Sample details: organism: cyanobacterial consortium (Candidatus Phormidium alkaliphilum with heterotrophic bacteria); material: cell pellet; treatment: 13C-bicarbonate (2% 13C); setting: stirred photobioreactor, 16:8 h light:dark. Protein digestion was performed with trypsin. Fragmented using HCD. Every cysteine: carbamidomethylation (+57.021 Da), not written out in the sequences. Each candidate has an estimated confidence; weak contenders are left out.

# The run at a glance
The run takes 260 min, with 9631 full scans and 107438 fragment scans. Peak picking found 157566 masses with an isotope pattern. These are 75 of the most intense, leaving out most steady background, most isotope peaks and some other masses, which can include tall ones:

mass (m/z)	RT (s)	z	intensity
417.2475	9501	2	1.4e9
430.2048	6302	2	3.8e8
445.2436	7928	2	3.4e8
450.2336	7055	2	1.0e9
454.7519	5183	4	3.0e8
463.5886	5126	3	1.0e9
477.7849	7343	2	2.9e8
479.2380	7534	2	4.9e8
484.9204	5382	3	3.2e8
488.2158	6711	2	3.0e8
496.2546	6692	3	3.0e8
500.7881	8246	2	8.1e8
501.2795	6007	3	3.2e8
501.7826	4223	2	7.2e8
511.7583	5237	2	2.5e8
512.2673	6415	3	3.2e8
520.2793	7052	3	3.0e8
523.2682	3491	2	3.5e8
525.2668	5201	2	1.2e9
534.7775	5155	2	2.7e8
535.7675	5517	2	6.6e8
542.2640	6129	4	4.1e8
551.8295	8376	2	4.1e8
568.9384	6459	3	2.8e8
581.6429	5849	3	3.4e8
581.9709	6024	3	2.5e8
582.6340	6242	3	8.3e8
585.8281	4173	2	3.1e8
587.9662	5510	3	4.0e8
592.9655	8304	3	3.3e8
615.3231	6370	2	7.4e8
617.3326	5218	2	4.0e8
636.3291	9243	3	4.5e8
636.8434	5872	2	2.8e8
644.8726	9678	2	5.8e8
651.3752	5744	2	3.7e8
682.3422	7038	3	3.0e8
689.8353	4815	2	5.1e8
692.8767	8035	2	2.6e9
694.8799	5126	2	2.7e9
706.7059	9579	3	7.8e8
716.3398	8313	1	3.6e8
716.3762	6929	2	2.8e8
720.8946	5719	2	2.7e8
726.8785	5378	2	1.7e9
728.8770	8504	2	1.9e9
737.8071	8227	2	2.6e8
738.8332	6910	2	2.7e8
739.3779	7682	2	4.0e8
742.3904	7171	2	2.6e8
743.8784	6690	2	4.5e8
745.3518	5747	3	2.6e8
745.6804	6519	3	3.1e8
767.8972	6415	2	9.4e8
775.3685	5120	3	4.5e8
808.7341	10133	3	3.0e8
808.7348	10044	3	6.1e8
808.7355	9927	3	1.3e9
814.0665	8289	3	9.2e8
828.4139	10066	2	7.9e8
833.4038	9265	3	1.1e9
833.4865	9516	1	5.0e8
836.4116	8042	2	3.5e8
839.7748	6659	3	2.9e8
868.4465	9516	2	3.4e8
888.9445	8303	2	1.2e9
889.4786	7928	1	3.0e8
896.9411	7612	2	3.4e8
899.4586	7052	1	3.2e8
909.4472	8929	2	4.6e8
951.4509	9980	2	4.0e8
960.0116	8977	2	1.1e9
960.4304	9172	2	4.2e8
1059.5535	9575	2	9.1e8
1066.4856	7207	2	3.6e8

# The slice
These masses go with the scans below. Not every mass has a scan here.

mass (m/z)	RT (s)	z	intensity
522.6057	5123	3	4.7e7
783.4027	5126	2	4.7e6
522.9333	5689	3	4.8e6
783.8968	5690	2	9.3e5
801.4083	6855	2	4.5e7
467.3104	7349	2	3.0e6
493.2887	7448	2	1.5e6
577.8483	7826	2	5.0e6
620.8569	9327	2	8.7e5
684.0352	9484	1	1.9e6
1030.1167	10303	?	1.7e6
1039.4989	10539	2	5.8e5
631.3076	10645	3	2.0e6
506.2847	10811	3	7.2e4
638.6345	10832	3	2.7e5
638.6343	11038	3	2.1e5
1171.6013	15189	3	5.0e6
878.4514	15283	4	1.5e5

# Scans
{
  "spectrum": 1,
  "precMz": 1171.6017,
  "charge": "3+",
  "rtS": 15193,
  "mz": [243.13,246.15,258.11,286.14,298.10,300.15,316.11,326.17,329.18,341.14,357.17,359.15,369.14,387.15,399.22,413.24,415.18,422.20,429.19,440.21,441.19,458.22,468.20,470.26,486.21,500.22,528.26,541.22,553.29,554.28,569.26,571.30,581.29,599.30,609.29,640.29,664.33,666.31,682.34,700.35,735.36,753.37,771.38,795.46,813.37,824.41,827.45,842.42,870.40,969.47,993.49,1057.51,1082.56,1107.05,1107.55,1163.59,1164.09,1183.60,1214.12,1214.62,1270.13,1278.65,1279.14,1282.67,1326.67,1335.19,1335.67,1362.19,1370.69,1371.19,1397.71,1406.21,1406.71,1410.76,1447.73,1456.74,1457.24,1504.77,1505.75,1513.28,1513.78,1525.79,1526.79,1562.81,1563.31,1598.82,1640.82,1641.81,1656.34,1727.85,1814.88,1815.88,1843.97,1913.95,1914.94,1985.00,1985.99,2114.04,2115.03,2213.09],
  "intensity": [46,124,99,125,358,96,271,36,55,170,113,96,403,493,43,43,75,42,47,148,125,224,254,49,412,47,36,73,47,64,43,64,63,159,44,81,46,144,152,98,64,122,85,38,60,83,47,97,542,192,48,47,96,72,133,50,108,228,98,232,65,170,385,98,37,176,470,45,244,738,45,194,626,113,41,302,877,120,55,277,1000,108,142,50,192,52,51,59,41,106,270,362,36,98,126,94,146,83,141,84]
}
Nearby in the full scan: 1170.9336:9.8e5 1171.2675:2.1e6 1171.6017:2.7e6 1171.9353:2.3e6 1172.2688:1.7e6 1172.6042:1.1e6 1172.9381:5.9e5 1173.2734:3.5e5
Candidates, best first: {"EADAVLTAALETIVEAVSSDDKVTLVGFGSFEAR isolated at M+2": "very strong"}
Peaks accounted for: {"y2": 246.15, "y5": 609.29, "y6": 666.31, "y8": 870.40, "y9": 969.47, "y10": 1082.56, "y11": 1183.60, "y12": 1282.67, "y13": 1410.76, "y14": 1525.79, "y15": 1640.82, "y16": 1727.85, "y17": 1814.88, "y18": 1913.95, "y20": 2114.04, "y20++": 1057.51, "y21": 2213.09, "y21++": 1107.05, "y22++": 1163.59, "y23++": 1214.12, "y24++": 1278.65, "y25++": 1335.19, "y26++": 1370.69, "y27++": 1406.21, "y28++": 1456.74, "y29++": 1513.28, "y30++": 1562.81, "b3": 316.11, "b4": 387.15, "b5": 486.21, "b6": 599.30, "b7": 700.35, "b8": 771.38, "b9": 842.42, "b15": 1526.79, "b20": 1985.99, "y24-NH3++": 1270.13, "y25-NH3++": 1326.67, "y26-NH3++": 1362.19, "y27-NH3++": 1397.71, "y28-H2O++": 1447.73, "y29-NH3++": 1504.77, "b3-H2O": 298.10, "b4-H2O": 369.14, "b5-H2O": 468.20, "b6-H2O": 581.29, "b7-H2O": 682.34, "b8-H2O": 753.37, "b9-H2O": 824.41, "a4": 359.15, "a5": 458.22, "a6": 571.30, "int LE": 243.13, "int ADA": 258.11, "int DAV": 286.14, "int VEA": 300.15, "int ADAV": 357.17, "int DAVL": 399.22, "int IVEA": 413.24, "y21++ 13C": 1107.55, "y22++ 13C": 1164.09, "y23++ 13C": 1214.62, "y26++ 13C": 1371.19, "y27++ 13C": 1406.71, "y28++ 13C": 1457.24, "y29++ 13C": 1513.78, "y30++ 13C": 1563.31, "y15 13C": 1641.81, "y17 13C": 1815.88, "y18 13C": 1914.94, "y20 13C": 2115.03}

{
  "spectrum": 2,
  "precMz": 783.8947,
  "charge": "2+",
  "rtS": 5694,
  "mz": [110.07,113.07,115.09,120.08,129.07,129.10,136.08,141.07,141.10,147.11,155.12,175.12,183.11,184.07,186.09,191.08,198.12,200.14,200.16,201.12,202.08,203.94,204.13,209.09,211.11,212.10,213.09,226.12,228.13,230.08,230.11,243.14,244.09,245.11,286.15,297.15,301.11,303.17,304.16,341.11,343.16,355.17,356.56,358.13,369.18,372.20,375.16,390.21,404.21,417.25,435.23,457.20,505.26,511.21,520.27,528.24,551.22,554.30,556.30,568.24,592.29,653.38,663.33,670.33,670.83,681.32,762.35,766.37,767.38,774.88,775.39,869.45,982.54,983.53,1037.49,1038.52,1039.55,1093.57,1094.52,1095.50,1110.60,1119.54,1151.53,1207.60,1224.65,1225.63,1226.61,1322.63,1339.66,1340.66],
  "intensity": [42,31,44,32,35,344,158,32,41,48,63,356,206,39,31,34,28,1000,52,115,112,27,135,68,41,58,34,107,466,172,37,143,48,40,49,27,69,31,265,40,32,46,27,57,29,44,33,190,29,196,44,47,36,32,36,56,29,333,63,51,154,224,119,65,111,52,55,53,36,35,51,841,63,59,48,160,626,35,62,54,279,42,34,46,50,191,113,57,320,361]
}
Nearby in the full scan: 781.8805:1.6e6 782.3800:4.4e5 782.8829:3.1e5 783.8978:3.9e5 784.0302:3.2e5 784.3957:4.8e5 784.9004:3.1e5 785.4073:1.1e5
Candidates, best first: {"NLN(+0.98)NAGISEVHIER": "strong", "NLNN(+0.98)AGISEVHIER": "very weak"}
Peaks accounted for (best match): {"y1": 175.12, "y2": 304.16, "y3": 417.25, "y4": 554.30, "y5": 653.38, "y7": 869.45, "y7++": 435.23, "y8": 982.54, "y9": 1039.55, "y9++": 520.27, "y10": 1110.60, "y11": 1224.65, "y12": 1339.66, "y12++": 670.33, "b2": 228.13, "b3": 343.16, "b4": 457.20, "b5": 528.24, "y2-H2O": 286.15, "y10-NH3": 1093.57, "y11-NH3": 1207.60, "y12-NH3": 1322.63, "b2-NH3": 211.11, "b5-NH3": 511.21, "b6-NH3": 568.24, "b7-NH3": 681.32, "b8-H2O": 767.38, "a2": 200.14, "parent-H2O++": 774.88, "parent-NH3++": 775.39, "int AG": 129.07, "int IS-H2O": 183.11, "int NA": 186.09, "int IS": 201.12, "int N(+0.98)N-CO": 202.08, "int N(+0.98)N": 230.08, "int N(+0.98)NA": 301.11, "int N(+0.98)NAG": 358.13, "imm H": 110.07, "y12 13C": 1340.66}

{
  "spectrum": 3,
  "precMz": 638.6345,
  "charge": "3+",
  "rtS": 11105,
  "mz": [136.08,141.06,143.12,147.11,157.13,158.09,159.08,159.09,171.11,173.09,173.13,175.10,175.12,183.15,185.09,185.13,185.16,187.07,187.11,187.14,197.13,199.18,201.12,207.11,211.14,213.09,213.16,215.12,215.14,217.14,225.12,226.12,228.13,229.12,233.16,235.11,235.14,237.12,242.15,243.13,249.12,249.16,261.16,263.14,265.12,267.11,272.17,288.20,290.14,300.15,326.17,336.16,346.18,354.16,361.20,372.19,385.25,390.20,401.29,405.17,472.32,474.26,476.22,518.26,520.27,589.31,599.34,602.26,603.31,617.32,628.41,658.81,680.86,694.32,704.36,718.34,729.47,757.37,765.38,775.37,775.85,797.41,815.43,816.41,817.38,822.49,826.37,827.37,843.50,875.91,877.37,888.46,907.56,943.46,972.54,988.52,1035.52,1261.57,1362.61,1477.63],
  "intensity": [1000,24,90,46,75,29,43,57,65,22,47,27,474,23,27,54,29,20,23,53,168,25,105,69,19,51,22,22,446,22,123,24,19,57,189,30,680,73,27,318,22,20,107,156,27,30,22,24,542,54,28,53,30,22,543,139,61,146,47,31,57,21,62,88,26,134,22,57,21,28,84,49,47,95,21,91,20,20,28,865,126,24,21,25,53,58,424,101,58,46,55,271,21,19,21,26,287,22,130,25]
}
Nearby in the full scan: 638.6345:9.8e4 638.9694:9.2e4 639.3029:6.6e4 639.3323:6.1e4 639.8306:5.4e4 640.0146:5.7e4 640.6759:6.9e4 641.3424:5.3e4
Candidates, best first: {"YVTYAIFSGDASVLDDR with a sodium ion in place of a proton (+21.982 Da) (unlocalised)": "strong"}
Peaks accounted for: {"y1": 175.12, "y2": 290.14, "y3": 405.17, "y4": 518.26, "y5": 617.32, "y6": 704.36, "y11++": 602.26, "y12++": 658.81, "y13++": 694.32, "y14++": 775.85, "y15++": 826.37, "y16++": 875.91, "b2": 263.14, "y1-NH3": 158.09, "y15-H2O++": 817.38, "b3-H2O": 346.18, "a2": 235.14, "int TYA": 336.16, "imm Y": 136.08}

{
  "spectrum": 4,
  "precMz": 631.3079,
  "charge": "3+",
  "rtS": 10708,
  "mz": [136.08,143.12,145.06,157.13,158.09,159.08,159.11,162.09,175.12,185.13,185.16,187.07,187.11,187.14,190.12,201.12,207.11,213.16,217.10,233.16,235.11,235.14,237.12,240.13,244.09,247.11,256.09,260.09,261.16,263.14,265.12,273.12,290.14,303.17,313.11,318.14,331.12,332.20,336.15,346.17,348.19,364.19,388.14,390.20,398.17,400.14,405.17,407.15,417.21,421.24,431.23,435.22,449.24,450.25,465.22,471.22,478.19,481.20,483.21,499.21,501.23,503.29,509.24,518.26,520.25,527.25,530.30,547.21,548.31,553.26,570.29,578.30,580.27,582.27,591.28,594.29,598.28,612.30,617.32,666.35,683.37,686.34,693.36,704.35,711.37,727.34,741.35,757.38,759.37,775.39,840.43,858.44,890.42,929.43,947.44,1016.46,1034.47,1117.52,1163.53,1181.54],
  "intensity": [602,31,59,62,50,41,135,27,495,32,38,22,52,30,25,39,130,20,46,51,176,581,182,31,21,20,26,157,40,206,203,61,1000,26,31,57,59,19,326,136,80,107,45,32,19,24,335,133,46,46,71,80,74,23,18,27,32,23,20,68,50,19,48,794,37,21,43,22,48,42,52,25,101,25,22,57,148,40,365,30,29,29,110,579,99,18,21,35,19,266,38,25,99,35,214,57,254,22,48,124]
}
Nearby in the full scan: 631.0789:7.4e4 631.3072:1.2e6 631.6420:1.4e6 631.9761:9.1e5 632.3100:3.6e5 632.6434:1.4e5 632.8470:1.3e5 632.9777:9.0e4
Compared with scan 3, this peptide measures about 21.98 Da lighter. The peaks in common include scan 3's b2, y1, y2, y3, y4, y5 and y6. Moved by the same mass, divided by the ion's charge: that scan's y11++ to 591.28.
Candidates, best first: {"YVTYAIFSGDASVLDDR": "very strong"}
Peaks accounted for: {"y1": 175.12, "y2": 290.14, "y3": 405.17, "y4": 518.26, "y5": 617.32, "y6": 704.35, "y7": 775.39, "y8": 890.42, "y9": 947.44, "y10": 1034.47, "y11": 1181.54, "y11++": 591.28, "b2": 263.14, "b3": 364.19, "b4": 527.25, "b5": 598.28, "b6": 711.37, "b7": 858.44, "b10": 1117.52, "y1-NH3": 158.09, "y2-NH3": 273.12, "y3-NH3": 388.14, "y4-NH3": 501.23, "y6-H2O": 686.34, "y7-H2O": 757.38, "y9-H2O": 929.43, "y9-H2O++": 465.22, "y10-H2O": 1016.46, "y11-H2O": 1163.53, "y11-H2O++": 582.27, "b3-H2O": 346.17, "b4-H2O": 509.24, "b5-H2O": 580.27, "b6-H2O": 693.36, "b7-H2O": 840.43, "a2": 235.14, "a5": 570.29, "a6": 683.37, "int SG": 145.06, "int AI-CO": 157.13, "int AS": 159.08, "int SV-CO": 159.11, "int AI": 185.13, "int VL-CO": 185.16, "int DA": 187.07, "int SV": 187.11, "int VT": 201.12, "int YA-CO": 207.11, "int VL": 213.16, "int IF-CO": 233.16, "int YA": 235.11, "int TY-CO": 237.12, "int GDA": 244.09, "int TY-H2O": 247.11, "int SGD": 260.09, "int IF": 261.16, "int TY": 265.12, "int TYA-H2O": 318.14, "int SGDA": 331.12, "int AIF": 332.20, "int TYA": 336.15, "int YAI": 348.19, "int FSGD": 407.15, "int VTYA": 435.22, "int TYAI": 449.24, "imm Y": 136.08}

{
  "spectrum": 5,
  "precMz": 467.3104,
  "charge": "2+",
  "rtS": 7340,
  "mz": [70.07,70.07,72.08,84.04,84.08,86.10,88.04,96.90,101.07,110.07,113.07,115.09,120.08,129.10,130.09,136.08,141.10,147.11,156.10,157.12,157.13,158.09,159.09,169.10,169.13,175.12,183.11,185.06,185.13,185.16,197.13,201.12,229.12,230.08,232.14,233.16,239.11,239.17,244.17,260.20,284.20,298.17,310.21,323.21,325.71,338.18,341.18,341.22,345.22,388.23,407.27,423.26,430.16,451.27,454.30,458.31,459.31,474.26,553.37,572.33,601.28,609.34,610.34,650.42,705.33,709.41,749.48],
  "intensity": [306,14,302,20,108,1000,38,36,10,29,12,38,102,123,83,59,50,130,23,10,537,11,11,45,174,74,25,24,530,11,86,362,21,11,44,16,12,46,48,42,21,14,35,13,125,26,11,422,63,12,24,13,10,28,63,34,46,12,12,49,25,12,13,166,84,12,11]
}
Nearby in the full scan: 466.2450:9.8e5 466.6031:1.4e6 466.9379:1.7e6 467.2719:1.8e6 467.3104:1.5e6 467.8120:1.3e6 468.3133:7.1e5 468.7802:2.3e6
Candidates, best first: {"ALVPVLPPK": "very strong"}
Peaks accounted for: {"y1": 147.11, "y2": 244.17, "y3": 341.22, "y4": 454.30, "y5": 553.37, "y6": 650.42, "y6++": 325.71, "b2": 185.13, "b3": 284.20, "y1-H2O": 129.10, "y1-NH3": 130.09, "y3-H2O": 323.21, "a2": 157.13, "parent-H2O++": 458.31, "int VP-CO": 169.13, "int VP": 197.13, "int LVP": 310.21, "int PVLP": 407.27, "imm P": 70.07, "imm V": 72.08, "imm K-NH3": 84.08, "imm L/I": 86.10}

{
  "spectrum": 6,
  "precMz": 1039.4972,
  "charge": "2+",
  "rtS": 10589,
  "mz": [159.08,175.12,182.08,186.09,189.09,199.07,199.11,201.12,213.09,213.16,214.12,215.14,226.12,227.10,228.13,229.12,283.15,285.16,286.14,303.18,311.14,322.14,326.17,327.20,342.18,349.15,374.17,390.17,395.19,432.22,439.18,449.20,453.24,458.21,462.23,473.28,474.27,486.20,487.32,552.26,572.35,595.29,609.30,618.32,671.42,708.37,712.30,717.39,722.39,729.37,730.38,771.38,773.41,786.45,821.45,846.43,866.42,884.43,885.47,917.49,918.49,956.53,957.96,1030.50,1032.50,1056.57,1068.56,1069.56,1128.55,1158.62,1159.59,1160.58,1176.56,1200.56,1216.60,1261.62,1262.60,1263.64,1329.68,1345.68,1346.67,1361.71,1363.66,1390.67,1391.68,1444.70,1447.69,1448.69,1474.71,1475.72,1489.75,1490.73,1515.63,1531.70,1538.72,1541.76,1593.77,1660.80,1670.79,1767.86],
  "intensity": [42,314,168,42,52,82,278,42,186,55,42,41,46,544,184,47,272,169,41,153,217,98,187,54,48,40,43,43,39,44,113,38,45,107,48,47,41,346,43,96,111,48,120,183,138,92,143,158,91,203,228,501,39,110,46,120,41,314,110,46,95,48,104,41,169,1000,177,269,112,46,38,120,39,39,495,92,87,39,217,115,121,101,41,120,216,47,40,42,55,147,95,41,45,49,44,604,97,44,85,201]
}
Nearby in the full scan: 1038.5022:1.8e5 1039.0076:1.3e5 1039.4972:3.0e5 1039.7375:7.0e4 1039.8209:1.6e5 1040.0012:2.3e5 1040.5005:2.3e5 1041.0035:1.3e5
Candidates, best first: {"YFPEPDLCPIEVSVEQR": "very strong"}
Peaks accounted for: {"y1": 175.12, "y2": 303.18, "y3": 432.22, "y5": 618.32, "y6": 717.39, "y7": 846.43, "y9": 1056.57, "y10": 1216.60, "y11": 1329.68, "y12": 1444.70, "y13": 1541.76, "y13++": 771.38, "y14": 1670.79, "y15": 1767.86, "y15++": 884.43, "y16++": 957.96, "b2": 311.14, "a2": 283.15, "parent-H2O++": 1030.50, "int PDL": 326.17, "int FPE": 374.17, "int PEPD": 439.18, "int PDLC": 486.20, "int PEPDL": 552.26, "int PEPDLC": 712.30}

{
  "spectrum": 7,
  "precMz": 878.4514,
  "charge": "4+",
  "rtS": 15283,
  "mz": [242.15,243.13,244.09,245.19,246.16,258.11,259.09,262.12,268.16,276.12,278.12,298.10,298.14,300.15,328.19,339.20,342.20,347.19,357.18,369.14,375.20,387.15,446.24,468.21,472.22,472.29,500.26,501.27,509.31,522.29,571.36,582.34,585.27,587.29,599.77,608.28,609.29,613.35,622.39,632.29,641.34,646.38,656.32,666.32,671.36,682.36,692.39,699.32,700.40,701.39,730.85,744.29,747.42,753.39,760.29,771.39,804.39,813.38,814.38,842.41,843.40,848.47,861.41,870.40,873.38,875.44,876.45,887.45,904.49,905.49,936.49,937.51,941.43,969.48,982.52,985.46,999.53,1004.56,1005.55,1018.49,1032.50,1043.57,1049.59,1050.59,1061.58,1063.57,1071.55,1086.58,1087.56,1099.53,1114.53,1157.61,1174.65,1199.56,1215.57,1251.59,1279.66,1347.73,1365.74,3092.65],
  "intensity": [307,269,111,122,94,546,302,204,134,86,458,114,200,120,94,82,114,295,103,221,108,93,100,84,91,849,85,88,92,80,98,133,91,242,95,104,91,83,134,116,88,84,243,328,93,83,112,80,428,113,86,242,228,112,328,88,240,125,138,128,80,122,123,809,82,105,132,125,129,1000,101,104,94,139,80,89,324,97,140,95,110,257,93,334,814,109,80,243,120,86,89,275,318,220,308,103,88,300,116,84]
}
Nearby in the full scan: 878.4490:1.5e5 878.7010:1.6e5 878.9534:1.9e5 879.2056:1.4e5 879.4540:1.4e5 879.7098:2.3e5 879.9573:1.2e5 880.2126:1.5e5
Candidates, best first: {"EADAVLTAALETIVEAVSSDDKVTLVGFGSFEAR": "strong"}
Peaks accounted for: {"y2": 246.16, "y3": 375.20, "y5": 609.29, "y6": 666.32, "y7": 813.38, "y8": 870.40, "y9": 969.48, "b4": 387.15, "b8": 771.39, "b9": 842.41, "b3-H2O": 298.10, "b4-H2O": 369.14, "b5-H2O": 468.21, "b8-H2O": 753.39, "b10-H2O": 937.51}

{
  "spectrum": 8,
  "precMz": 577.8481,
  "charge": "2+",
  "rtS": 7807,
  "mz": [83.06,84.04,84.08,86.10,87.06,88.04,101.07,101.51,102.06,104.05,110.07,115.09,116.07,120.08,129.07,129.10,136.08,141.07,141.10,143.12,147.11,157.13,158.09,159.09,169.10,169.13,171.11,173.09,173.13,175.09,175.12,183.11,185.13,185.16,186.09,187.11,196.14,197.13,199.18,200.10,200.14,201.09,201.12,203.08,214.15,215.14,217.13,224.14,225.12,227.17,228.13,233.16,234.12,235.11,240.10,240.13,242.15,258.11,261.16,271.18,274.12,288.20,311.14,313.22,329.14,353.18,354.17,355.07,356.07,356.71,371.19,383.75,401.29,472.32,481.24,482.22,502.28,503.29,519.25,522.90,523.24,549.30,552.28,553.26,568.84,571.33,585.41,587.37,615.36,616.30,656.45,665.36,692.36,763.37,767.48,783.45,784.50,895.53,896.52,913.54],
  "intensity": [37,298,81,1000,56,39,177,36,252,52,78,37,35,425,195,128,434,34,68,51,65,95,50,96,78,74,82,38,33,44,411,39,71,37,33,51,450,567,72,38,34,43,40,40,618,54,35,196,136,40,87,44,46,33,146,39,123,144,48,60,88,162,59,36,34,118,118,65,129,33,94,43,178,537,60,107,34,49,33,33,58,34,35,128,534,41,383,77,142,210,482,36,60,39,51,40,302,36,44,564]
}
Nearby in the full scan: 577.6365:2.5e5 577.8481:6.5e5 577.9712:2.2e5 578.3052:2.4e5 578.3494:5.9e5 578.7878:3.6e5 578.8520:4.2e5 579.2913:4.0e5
Candidates, best first: {"QIEQAIALIR": "very strong"}
Peaks accounted for: {"y1": 175.12, "y2": 288.20, "y3": 401.29, "y4": 472.32, "y5": 585.41, "y6": 656.45, "y7": 784.50, "y8": 913.54, "b2": 242.15, "b3": 371.19, "y1-NH3": 158.09, "y2-NH3": 271.18, "y7-NH3": 767.48, "y8-H2O": 895.53, "y8-NH3": 896.52, "b2-H2O": 224.14, "b2-NH3": 225.12, "b3-H2O": 353.18, "b3-NH3": 354.17, "b4-H2O": 481.24, "b4-NH3": 482.22, "b5-H2O": 552.28, "b5-NH3": 553.26, "b6-H2O": 665.36, "a1": 101.07, "a2": 214.15, "parent-H2O++": 568.84, "int AI-CO": 157.13, "int AI": 185.13, "int LI-CO": 199.18, "int QA": 200.10, "int LI": 227.17, "int EQ-H2O": 240.10, "int EQ": 258.11, "int EQA-H2O": 311.14, "int EQA": 329.14, "imm E-H2O": 84.04, "imm L/I": 86.10, "imm E": 102.06}

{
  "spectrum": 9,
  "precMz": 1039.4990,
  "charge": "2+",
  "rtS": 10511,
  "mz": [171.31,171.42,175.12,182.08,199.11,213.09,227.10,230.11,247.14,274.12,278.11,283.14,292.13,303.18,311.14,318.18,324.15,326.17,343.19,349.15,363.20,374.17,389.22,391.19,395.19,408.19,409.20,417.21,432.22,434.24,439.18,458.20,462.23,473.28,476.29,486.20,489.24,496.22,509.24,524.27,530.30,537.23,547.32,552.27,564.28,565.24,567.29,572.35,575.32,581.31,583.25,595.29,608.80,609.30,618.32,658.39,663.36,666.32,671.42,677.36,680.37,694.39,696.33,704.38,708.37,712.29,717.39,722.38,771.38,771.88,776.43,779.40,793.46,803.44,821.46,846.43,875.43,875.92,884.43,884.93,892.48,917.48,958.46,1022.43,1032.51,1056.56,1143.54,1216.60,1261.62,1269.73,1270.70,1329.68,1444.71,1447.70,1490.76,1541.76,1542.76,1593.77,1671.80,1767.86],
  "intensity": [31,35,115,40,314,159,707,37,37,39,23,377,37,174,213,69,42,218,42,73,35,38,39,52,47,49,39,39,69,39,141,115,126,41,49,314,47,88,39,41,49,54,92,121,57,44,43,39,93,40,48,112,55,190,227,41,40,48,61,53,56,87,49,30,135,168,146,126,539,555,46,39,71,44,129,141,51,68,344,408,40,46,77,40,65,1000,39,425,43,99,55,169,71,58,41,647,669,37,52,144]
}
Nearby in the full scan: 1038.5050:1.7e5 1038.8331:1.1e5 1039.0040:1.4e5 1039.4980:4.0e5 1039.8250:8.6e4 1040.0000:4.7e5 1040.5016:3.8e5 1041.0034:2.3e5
Same precursor as scan 6. Recurring here: that scan's y9, y10, y11, y12, y13, y13++, y15 and y15++.
Candidates, best first: {"YFPEPDLCPIEVSVEQR": "very strong"}
Peaks accounted for: {"y1": 175.12, "y2": 303.18, "y3": 432.22, "y5": 618.32, "y6": 717.39, "y7": 846.43, "y9": 1056.56, "y10": 1216.60, "y10++": 608.80, "y11": 1329.68, "y12": 1444.71, "y13": 1541.76, "y13++": 771.38, "y15": 1767.86, "y15++": 884.43, "b2": 311.14, "b3": 408.19, "b4": 537.23, "b8": 1022.43, "y15-H2O++": 875.43, "y15-NH3++": 875.92, "a2": 283.14, "a4": 509.24, "int PE-CO": 199.11, "int PD": 213.09, "int PE": 227.10, "int LC": 274.12, "int PEP": 324.15, "int PDL": 326.17, "int FPE": 374.17, "int PEPD": 439.18, "int PDLC": 486.20, "int PEPDL": 552.27, "int PDLCPI": 696.33, "int PEPDLC": 712.29, "y13++ 13C": 771.88, "y15++ 13C": 884.93, "y13 13C": 1542.76}

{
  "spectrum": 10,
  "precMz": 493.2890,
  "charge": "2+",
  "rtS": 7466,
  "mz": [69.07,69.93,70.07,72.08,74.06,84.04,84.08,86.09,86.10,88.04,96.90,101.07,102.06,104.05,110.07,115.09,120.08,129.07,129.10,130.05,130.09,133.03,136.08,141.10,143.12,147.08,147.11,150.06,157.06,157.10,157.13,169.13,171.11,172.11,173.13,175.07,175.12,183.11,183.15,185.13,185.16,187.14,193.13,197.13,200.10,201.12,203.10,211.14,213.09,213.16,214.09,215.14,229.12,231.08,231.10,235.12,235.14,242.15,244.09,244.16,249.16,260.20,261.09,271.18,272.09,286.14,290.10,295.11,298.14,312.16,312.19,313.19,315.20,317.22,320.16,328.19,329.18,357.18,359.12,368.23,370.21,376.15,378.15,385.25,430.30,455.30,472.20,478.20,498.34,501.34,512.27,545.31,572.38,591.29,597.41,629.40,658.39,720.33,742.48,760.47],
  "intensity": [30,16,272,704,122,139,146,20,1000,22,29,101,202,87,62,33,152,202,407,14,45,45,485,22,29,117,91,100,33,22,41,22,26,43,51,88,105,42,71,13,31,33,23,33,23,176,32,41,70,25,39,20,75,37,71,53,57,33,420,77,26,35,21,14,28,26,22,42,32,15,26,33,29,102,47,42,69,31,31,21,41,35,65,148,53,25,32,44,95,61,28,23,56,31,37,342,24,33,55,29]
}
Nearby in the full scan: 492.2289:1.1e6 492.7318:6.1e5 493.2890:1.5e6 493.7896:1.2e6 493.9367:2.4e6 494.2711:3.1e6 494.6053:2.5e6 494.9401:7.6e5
Candidates, best first: {"AGDLGAALGLK": "very strong"}
Peaks accounted for: {"y1": 147.11, "y2": 260.20, "y3": 317.22, "y4": 430.30, "y5": 501.34, "y6": 572.38, "y7": 629.40, "y7++": 315.20, "y8": 742.48, "b2": 129.07, "b3": 244.09, "b4": 357.18, "y1-H2O": 129.10, "y1-NH3": 130.09, "a2": 101.07, "a4": 329.18, "int GAA": 200.10, "int LGA": 242.15, "int GDL": 286.14, "int LGAA": 313.19, "imm K-NH3": 84.08, "imm L/I": 86.10, "imm D": 88.04}

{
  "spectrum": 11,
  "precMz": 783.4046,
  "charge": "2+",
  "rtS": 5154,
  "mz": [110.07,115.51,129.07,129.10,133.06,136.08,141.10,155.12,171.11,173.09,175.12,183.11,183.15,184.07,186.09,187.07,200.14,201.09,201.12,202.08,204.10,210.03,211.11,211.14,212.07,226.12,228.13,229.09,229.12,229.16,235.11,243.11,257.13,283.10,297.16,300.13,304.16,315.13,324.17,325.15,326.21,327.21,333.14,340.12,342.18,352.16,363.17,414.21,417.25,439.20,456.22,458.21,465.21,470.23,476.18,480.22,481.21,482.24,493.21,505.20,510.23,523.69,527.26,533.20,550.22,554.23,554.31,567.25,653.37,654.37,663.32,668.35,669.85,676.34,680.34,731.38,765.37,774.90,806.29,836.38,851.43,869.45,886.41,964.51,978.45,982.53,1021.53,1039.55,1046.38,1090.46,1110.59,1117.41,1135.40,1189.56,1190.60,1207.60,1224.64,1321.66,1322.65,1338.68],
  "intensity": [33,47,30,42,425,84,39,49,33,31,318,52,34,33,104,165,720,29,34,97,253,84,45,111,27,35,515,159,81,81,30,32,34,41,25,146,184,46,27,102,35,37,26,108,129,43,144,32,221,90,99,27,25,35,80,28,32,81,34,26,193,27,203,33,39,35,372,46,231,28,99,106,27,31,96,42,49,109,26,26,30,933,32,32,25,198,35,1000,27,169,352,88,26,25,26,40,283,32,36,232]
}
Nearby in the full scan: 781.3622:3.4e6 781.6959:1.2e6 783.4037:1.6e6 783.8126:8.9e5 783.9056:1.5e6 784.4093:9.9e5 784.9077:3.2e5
Compared with scan 2, the neutral mass is about 0.98 Da lighter. The peaks in common include scan 2's y3, y4, y5, y7, y8, y9, y10 and y11. Shifted by that mass, divided by the ion's charge: scan 2's b3 to 342.18, b4 to 456.22, b5 to 527.26, y12 to 1338.68, y12++ to 669.85.
Candidates, best first: {"NLNNAGISEVHIER": "very strong"}
Peaks accounted for: {"y1": 175.12, "y2": 304.16, "y3": 417.25, "y4": 554.31, "y5": 653.37, "y7": 869.45, "y8": 982.53, "y9": 1039.55, "y10": 1110.59, "y11": 1224.64, "y12": 1338.68, "y12++": 669.85, "b2": 228.13, "b3": 342.18, "b4": 456.22, "b5": 527.26, "y7-H2O": 851.43, "y8-H2O": 964.51, "y9-H2O": 1021.53, "y11-NH3": 1207.60, "y12-NH3": 1321.66, "b2-NH3": 211.11, "b3-H2O": 324.17, "b3-NH3": 325.15, "b4-NH3": 439.20, "b5-NH3": 510.23, "b6-NH3": 567.25, "b7-NH3": 680.34, "a2": 200.14, "parent-NH3++": 774.90, "int AG": 129.07, "int GI": 171.11, "int IS-H2O": 183.11, "int NA": 186.09, "int IS": 201.12, "int NN": 229.09, "int EV": 229.12, "int NAG": 243.11, "int NNA": 300.13, "imm H": 110.07}

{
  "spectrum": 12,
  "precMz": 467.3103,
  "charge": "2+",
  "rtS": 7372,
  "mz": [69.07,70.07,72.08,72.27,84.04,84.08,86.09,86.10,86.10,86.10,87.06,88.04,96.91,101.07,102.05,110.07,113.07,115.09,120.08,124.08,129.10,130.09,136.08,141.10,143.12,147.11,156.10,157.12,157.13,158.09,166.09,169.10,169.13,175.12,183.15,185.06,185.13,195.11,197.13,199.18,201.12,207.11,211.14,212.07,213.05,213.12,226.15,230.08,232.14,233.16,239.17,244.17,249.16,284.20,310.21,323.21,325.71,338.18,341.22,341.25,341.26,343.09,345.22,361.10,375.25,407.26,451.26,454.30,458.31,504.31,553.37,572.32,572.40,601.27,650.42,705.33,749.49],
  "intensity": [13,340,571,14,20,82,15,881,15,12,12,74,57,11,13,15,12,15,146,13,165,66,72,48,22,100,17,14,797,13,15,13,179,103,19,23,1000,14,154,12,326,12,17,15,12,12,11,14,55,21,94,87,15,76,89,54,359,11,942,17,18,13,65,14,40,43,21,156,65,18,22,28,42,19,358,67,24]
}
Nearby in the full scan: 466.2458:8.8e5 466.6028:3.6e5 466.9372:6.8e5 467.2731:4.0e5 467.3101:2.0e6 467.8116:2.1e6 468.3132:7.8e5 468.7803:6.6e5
Same precursor as scan 5. Recurring here: that scan's b3, y1, y2, y3, y4, y5, y6 and y6++.
Candidates, best first: {"ALVPVLPPK": "very strong"}
Peaks accounted for: {"y1": 147.11, "y2": 244.17, "y3": 341.22, "y4": 454.30, "y5": 553.37, "y6": 650.42, "y6++": 325.71, "y7": 749.49, "y7++": 375.25, "b2": 185.13, "b3": 284.20, "y1-H2O": 129.10, "y1-NH3": 130.09, "y2-H2O": 226.15, "y3-H2O": 323.21, "a2": 157.13, "parent-H2O++": 458.31, "int VP-CO": 169.13, "int LP-CO": 183.15, "int PP": 195.11, "int VP": 197.13, "int LP": 211.14, "int LVP": 310.21, "int PVLP": 407.26, "imm P": 70.07, "imm V": 72.08, "imm K-NH3": 84.08, "imm L/I": 86.10}

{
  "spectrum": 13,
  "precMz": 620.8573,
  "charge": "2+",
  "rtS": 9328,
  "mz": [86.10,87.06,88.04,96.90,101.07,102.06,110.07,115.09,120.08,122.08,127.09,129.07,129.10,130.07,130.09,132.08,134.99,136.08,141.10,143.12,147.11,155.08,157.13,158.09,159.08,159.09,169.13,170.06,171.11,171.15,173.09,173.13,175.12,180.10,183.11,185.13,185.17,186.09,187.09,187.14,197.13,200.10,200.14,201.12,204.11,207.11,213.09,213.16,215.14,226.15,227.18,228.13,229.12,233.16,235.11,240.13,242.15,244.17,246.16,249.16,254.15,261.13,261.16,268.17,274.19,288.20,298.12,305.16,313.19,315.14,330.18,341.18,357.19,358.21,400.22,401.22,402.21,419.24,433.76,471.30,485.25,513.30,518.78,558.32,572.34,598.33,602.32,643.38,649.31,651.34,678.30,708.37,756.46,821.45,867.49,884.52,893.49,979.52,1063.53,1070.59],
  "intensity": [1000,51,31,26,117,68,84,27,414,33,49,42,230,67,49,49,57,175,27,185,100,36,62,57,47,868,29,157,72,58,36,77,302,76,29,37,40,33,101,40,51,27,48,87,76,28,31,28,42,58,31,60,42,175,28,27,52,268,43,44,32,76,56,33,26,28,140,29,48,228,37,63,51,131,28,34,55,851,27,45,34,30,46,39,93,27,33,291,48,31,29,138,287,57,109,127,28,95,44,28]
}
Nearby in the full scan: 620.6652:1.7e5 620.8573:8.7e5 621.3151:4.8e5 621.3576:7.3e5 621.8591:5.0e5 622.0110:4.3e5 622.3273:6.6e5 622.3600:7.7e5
Candidates, best first: {"GLWQLATLNPK": "very strong"}
Peaks accounted for: {"y1": 147.11, "y2": 244.17, "y3": 358.21, "y4": 471.30, "y5": 572.34, "y6": 643.38, "y7": 756.46, "y8": 884.52, "y9": 1070.59, "b2": 171.11, "b3": 357.19, "b4": 485.25, "b5": 598.33, "y1-H2O": 129.10, "y1-NH3": 130.09, "y2-H2O": 226.15, "y3-NH3": 341.18, "y6-H2O++": 313.19, "y8-NH3": 867.49, "y8-H2O++": 433.76, "a2": 143.12, "int ATLN": 400.22, "imm L/I": 86.10, "imm N": 87.06, "imm Q": 101.07, "imm W": 159.09}

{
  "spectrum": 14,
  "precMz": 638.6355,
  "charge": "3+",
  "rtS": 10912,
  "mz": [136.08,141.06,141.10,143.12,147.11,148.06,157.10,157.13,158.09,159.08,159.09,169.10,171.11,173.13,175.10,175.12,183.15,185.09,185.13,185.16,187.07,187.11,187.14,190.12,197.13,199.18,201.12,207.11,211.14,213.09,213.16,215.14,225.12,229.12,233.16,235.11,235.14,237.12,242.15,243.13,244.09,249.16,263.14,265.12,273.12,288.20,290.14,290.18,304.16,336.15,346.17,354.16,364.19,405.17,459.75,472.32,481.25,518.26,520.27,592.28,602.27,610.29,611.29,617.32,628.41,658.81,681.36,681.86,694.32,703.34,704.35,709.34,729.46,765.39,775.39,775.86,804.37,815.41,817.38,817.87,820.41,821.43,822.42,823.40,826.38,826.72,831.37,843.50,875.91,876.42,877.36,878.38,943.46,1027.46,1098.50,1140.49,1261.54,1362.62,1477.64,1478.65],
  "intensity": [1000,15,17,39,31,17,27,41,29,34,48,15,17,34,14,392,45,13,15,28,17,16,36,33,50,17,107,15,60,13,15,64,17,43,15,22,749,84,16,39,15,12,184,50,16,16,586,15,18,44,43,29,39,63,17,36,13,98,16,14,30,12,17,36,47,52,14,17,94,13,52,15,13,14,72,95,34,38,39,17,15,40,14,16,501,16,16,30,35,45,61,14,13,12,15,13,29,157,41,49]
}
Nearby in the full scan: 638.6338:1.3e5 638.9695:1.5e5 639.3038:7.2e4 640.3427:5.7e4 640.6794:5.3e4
The same precursor as scan 3, but 3 min earlier. The peaks in common include scan 3's y5, y6, y11++, y12++, y13++, y14++, y15++ and y16++.
Candidates, best first: {"YVTYAIFSGDASVLDDR and a sodium ion in place of a proton (+21.982 Da), position not fixed by the fragments": "strong"}
Peaks accounted for: {"y1": 175.12, "y2": 290.14, "y3": 405.17, "y4": 518.26, "y5": 617.32, "y6": 704.35, "y7": 775.39, "y11++": 602.27, "y12++": 658.81, "y13++": 694.32, "y14++": 775.86, "y15++": 826.38, "y16++": 875.91, "b2": 263.14, "b3": 364.19, "y1-NH3": 158.09, "y2-NH3": 273.12, "y15-H2O++": 817.38, "y15-NH3++": 817.87, "b3-H2O": 346.17, "a2": 235.14, "int AS-H2O": 141.06, "int AI-CO": 157.13, "int AS": 159.08, "int SV-H2O": 169.10, "int VT-CO": 173.13, "int AI": 185.13, "int VL-CO": 185.16, "int SV": 187.11, "int VT": 201.12, "int YA-CO": 207.11, "int VL": 213.16, "int LD": 229.12, "int YA": 235.11, "int TY-CO": 237.12, "int TY": 265.12, "int TYA": 336.15, "imm Y": 136.08, "y16++ 13C": 876.42}

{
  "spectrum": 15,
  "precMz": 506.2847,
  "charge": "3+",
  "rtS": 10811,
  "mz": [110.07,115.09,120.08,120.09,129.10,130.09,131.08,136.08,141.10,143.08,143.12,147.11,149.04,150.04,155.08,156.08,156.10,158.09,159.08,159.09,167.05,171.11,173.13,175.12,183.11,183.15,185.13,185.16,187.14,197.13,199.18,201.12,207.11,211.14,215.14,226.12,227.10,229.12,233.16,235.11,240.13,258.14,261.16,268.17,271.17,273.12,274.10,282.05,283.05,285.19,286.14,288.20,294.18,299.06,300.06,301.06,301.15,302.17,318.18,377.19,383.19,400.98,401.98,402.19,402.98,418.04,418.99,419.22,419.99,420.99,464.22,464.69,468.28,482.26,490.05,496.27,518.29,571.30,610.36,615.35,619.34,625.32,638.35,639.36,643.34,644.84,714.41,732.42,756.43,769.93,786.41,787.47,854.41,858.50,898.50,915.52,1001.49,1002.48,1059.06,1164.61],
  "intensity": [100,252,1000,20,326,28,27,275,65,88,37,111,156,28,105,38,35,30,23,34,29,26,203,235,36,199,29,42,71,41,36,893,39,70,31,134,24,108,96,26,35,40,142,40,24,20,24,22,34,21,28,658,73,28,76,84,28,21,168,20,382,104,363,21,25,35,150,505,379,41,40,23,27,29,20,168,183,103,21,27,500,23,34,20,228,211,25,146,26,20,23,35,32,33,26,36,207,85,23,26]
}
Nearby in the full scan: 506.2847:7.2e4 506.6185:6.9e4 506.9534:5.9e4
Candidates, best first: {"AAPLGDLFITVTGNK": "strong", "AAPLGDIFITVTGNK": "very weak"}
Peaks accounted for (best match): {"y1": 147.11, "y2": 261.16, "y2++": 131.08, "y3": 318.18, "y4": 419.22, "y5": 518.29, "y6": 619.34, "y7": 732.42, "y12++": 639.36, "b2": 143.08, "b3": 240.13, "b7": 638.35, "b9": 898.50, "y1-H2O": 129.10, "y1-NH3": 130.09, "y3-NH3": 301.15, "y4-NH3": 402.19, "y7-H2O": 714.41, "a2": 115.09, "int VTG": 258.14, "int PLG": 268.17, "int TGN": 273.12, "int LGD": 286.14, "int PLGD": 383.19, "int PLGDL": 496.27, "int PLGDLF": 643.34, "imm F": 120.08}

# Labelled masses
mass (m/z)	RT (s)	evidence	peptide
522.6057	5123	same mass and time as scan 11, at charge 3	NLNNAGISEVHIER
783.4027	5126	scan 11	NLNNAGISEVHIER
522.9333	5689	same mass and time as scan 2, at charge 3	NLN(+0.98)NAGISEVHIER (site uncertain)
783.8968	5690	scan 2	NLN(+0.98)NAGISEVHIER (site uncertain)
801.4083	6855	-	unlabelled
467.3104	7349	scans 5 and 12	ALVPVLPPK
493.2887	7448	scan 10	AGDLGAALGLK
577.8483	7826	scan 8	QIEQAIALIR
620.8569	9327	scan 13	GLWQLATLNPK
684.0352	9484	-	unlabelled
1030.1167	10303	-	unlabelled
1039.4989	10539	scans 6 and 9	YFPEPDLCPIEVSVEQR
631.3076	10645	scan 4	YVTYAIFSGDASVLDDR
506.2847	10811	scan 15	AAPLGDLFITVTGNK
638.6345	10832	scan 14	YVTYAIFSGDASVLDDR with a sodium ion in place of a proton (+21.982 Da) (unlocalised)
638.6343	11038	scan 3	YVTYAIFSGDASVLDDR with a sodium ion in place of a proton (+21.982 Da) (unlocalised)
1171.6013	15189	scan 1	EADAVLTAALETIVEAVSSDDKVTLVGFGSFEAR isolated at M+2
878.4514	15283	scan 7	EADAVLTAALETIVEAVSSDDKVTLVGFGSFEAR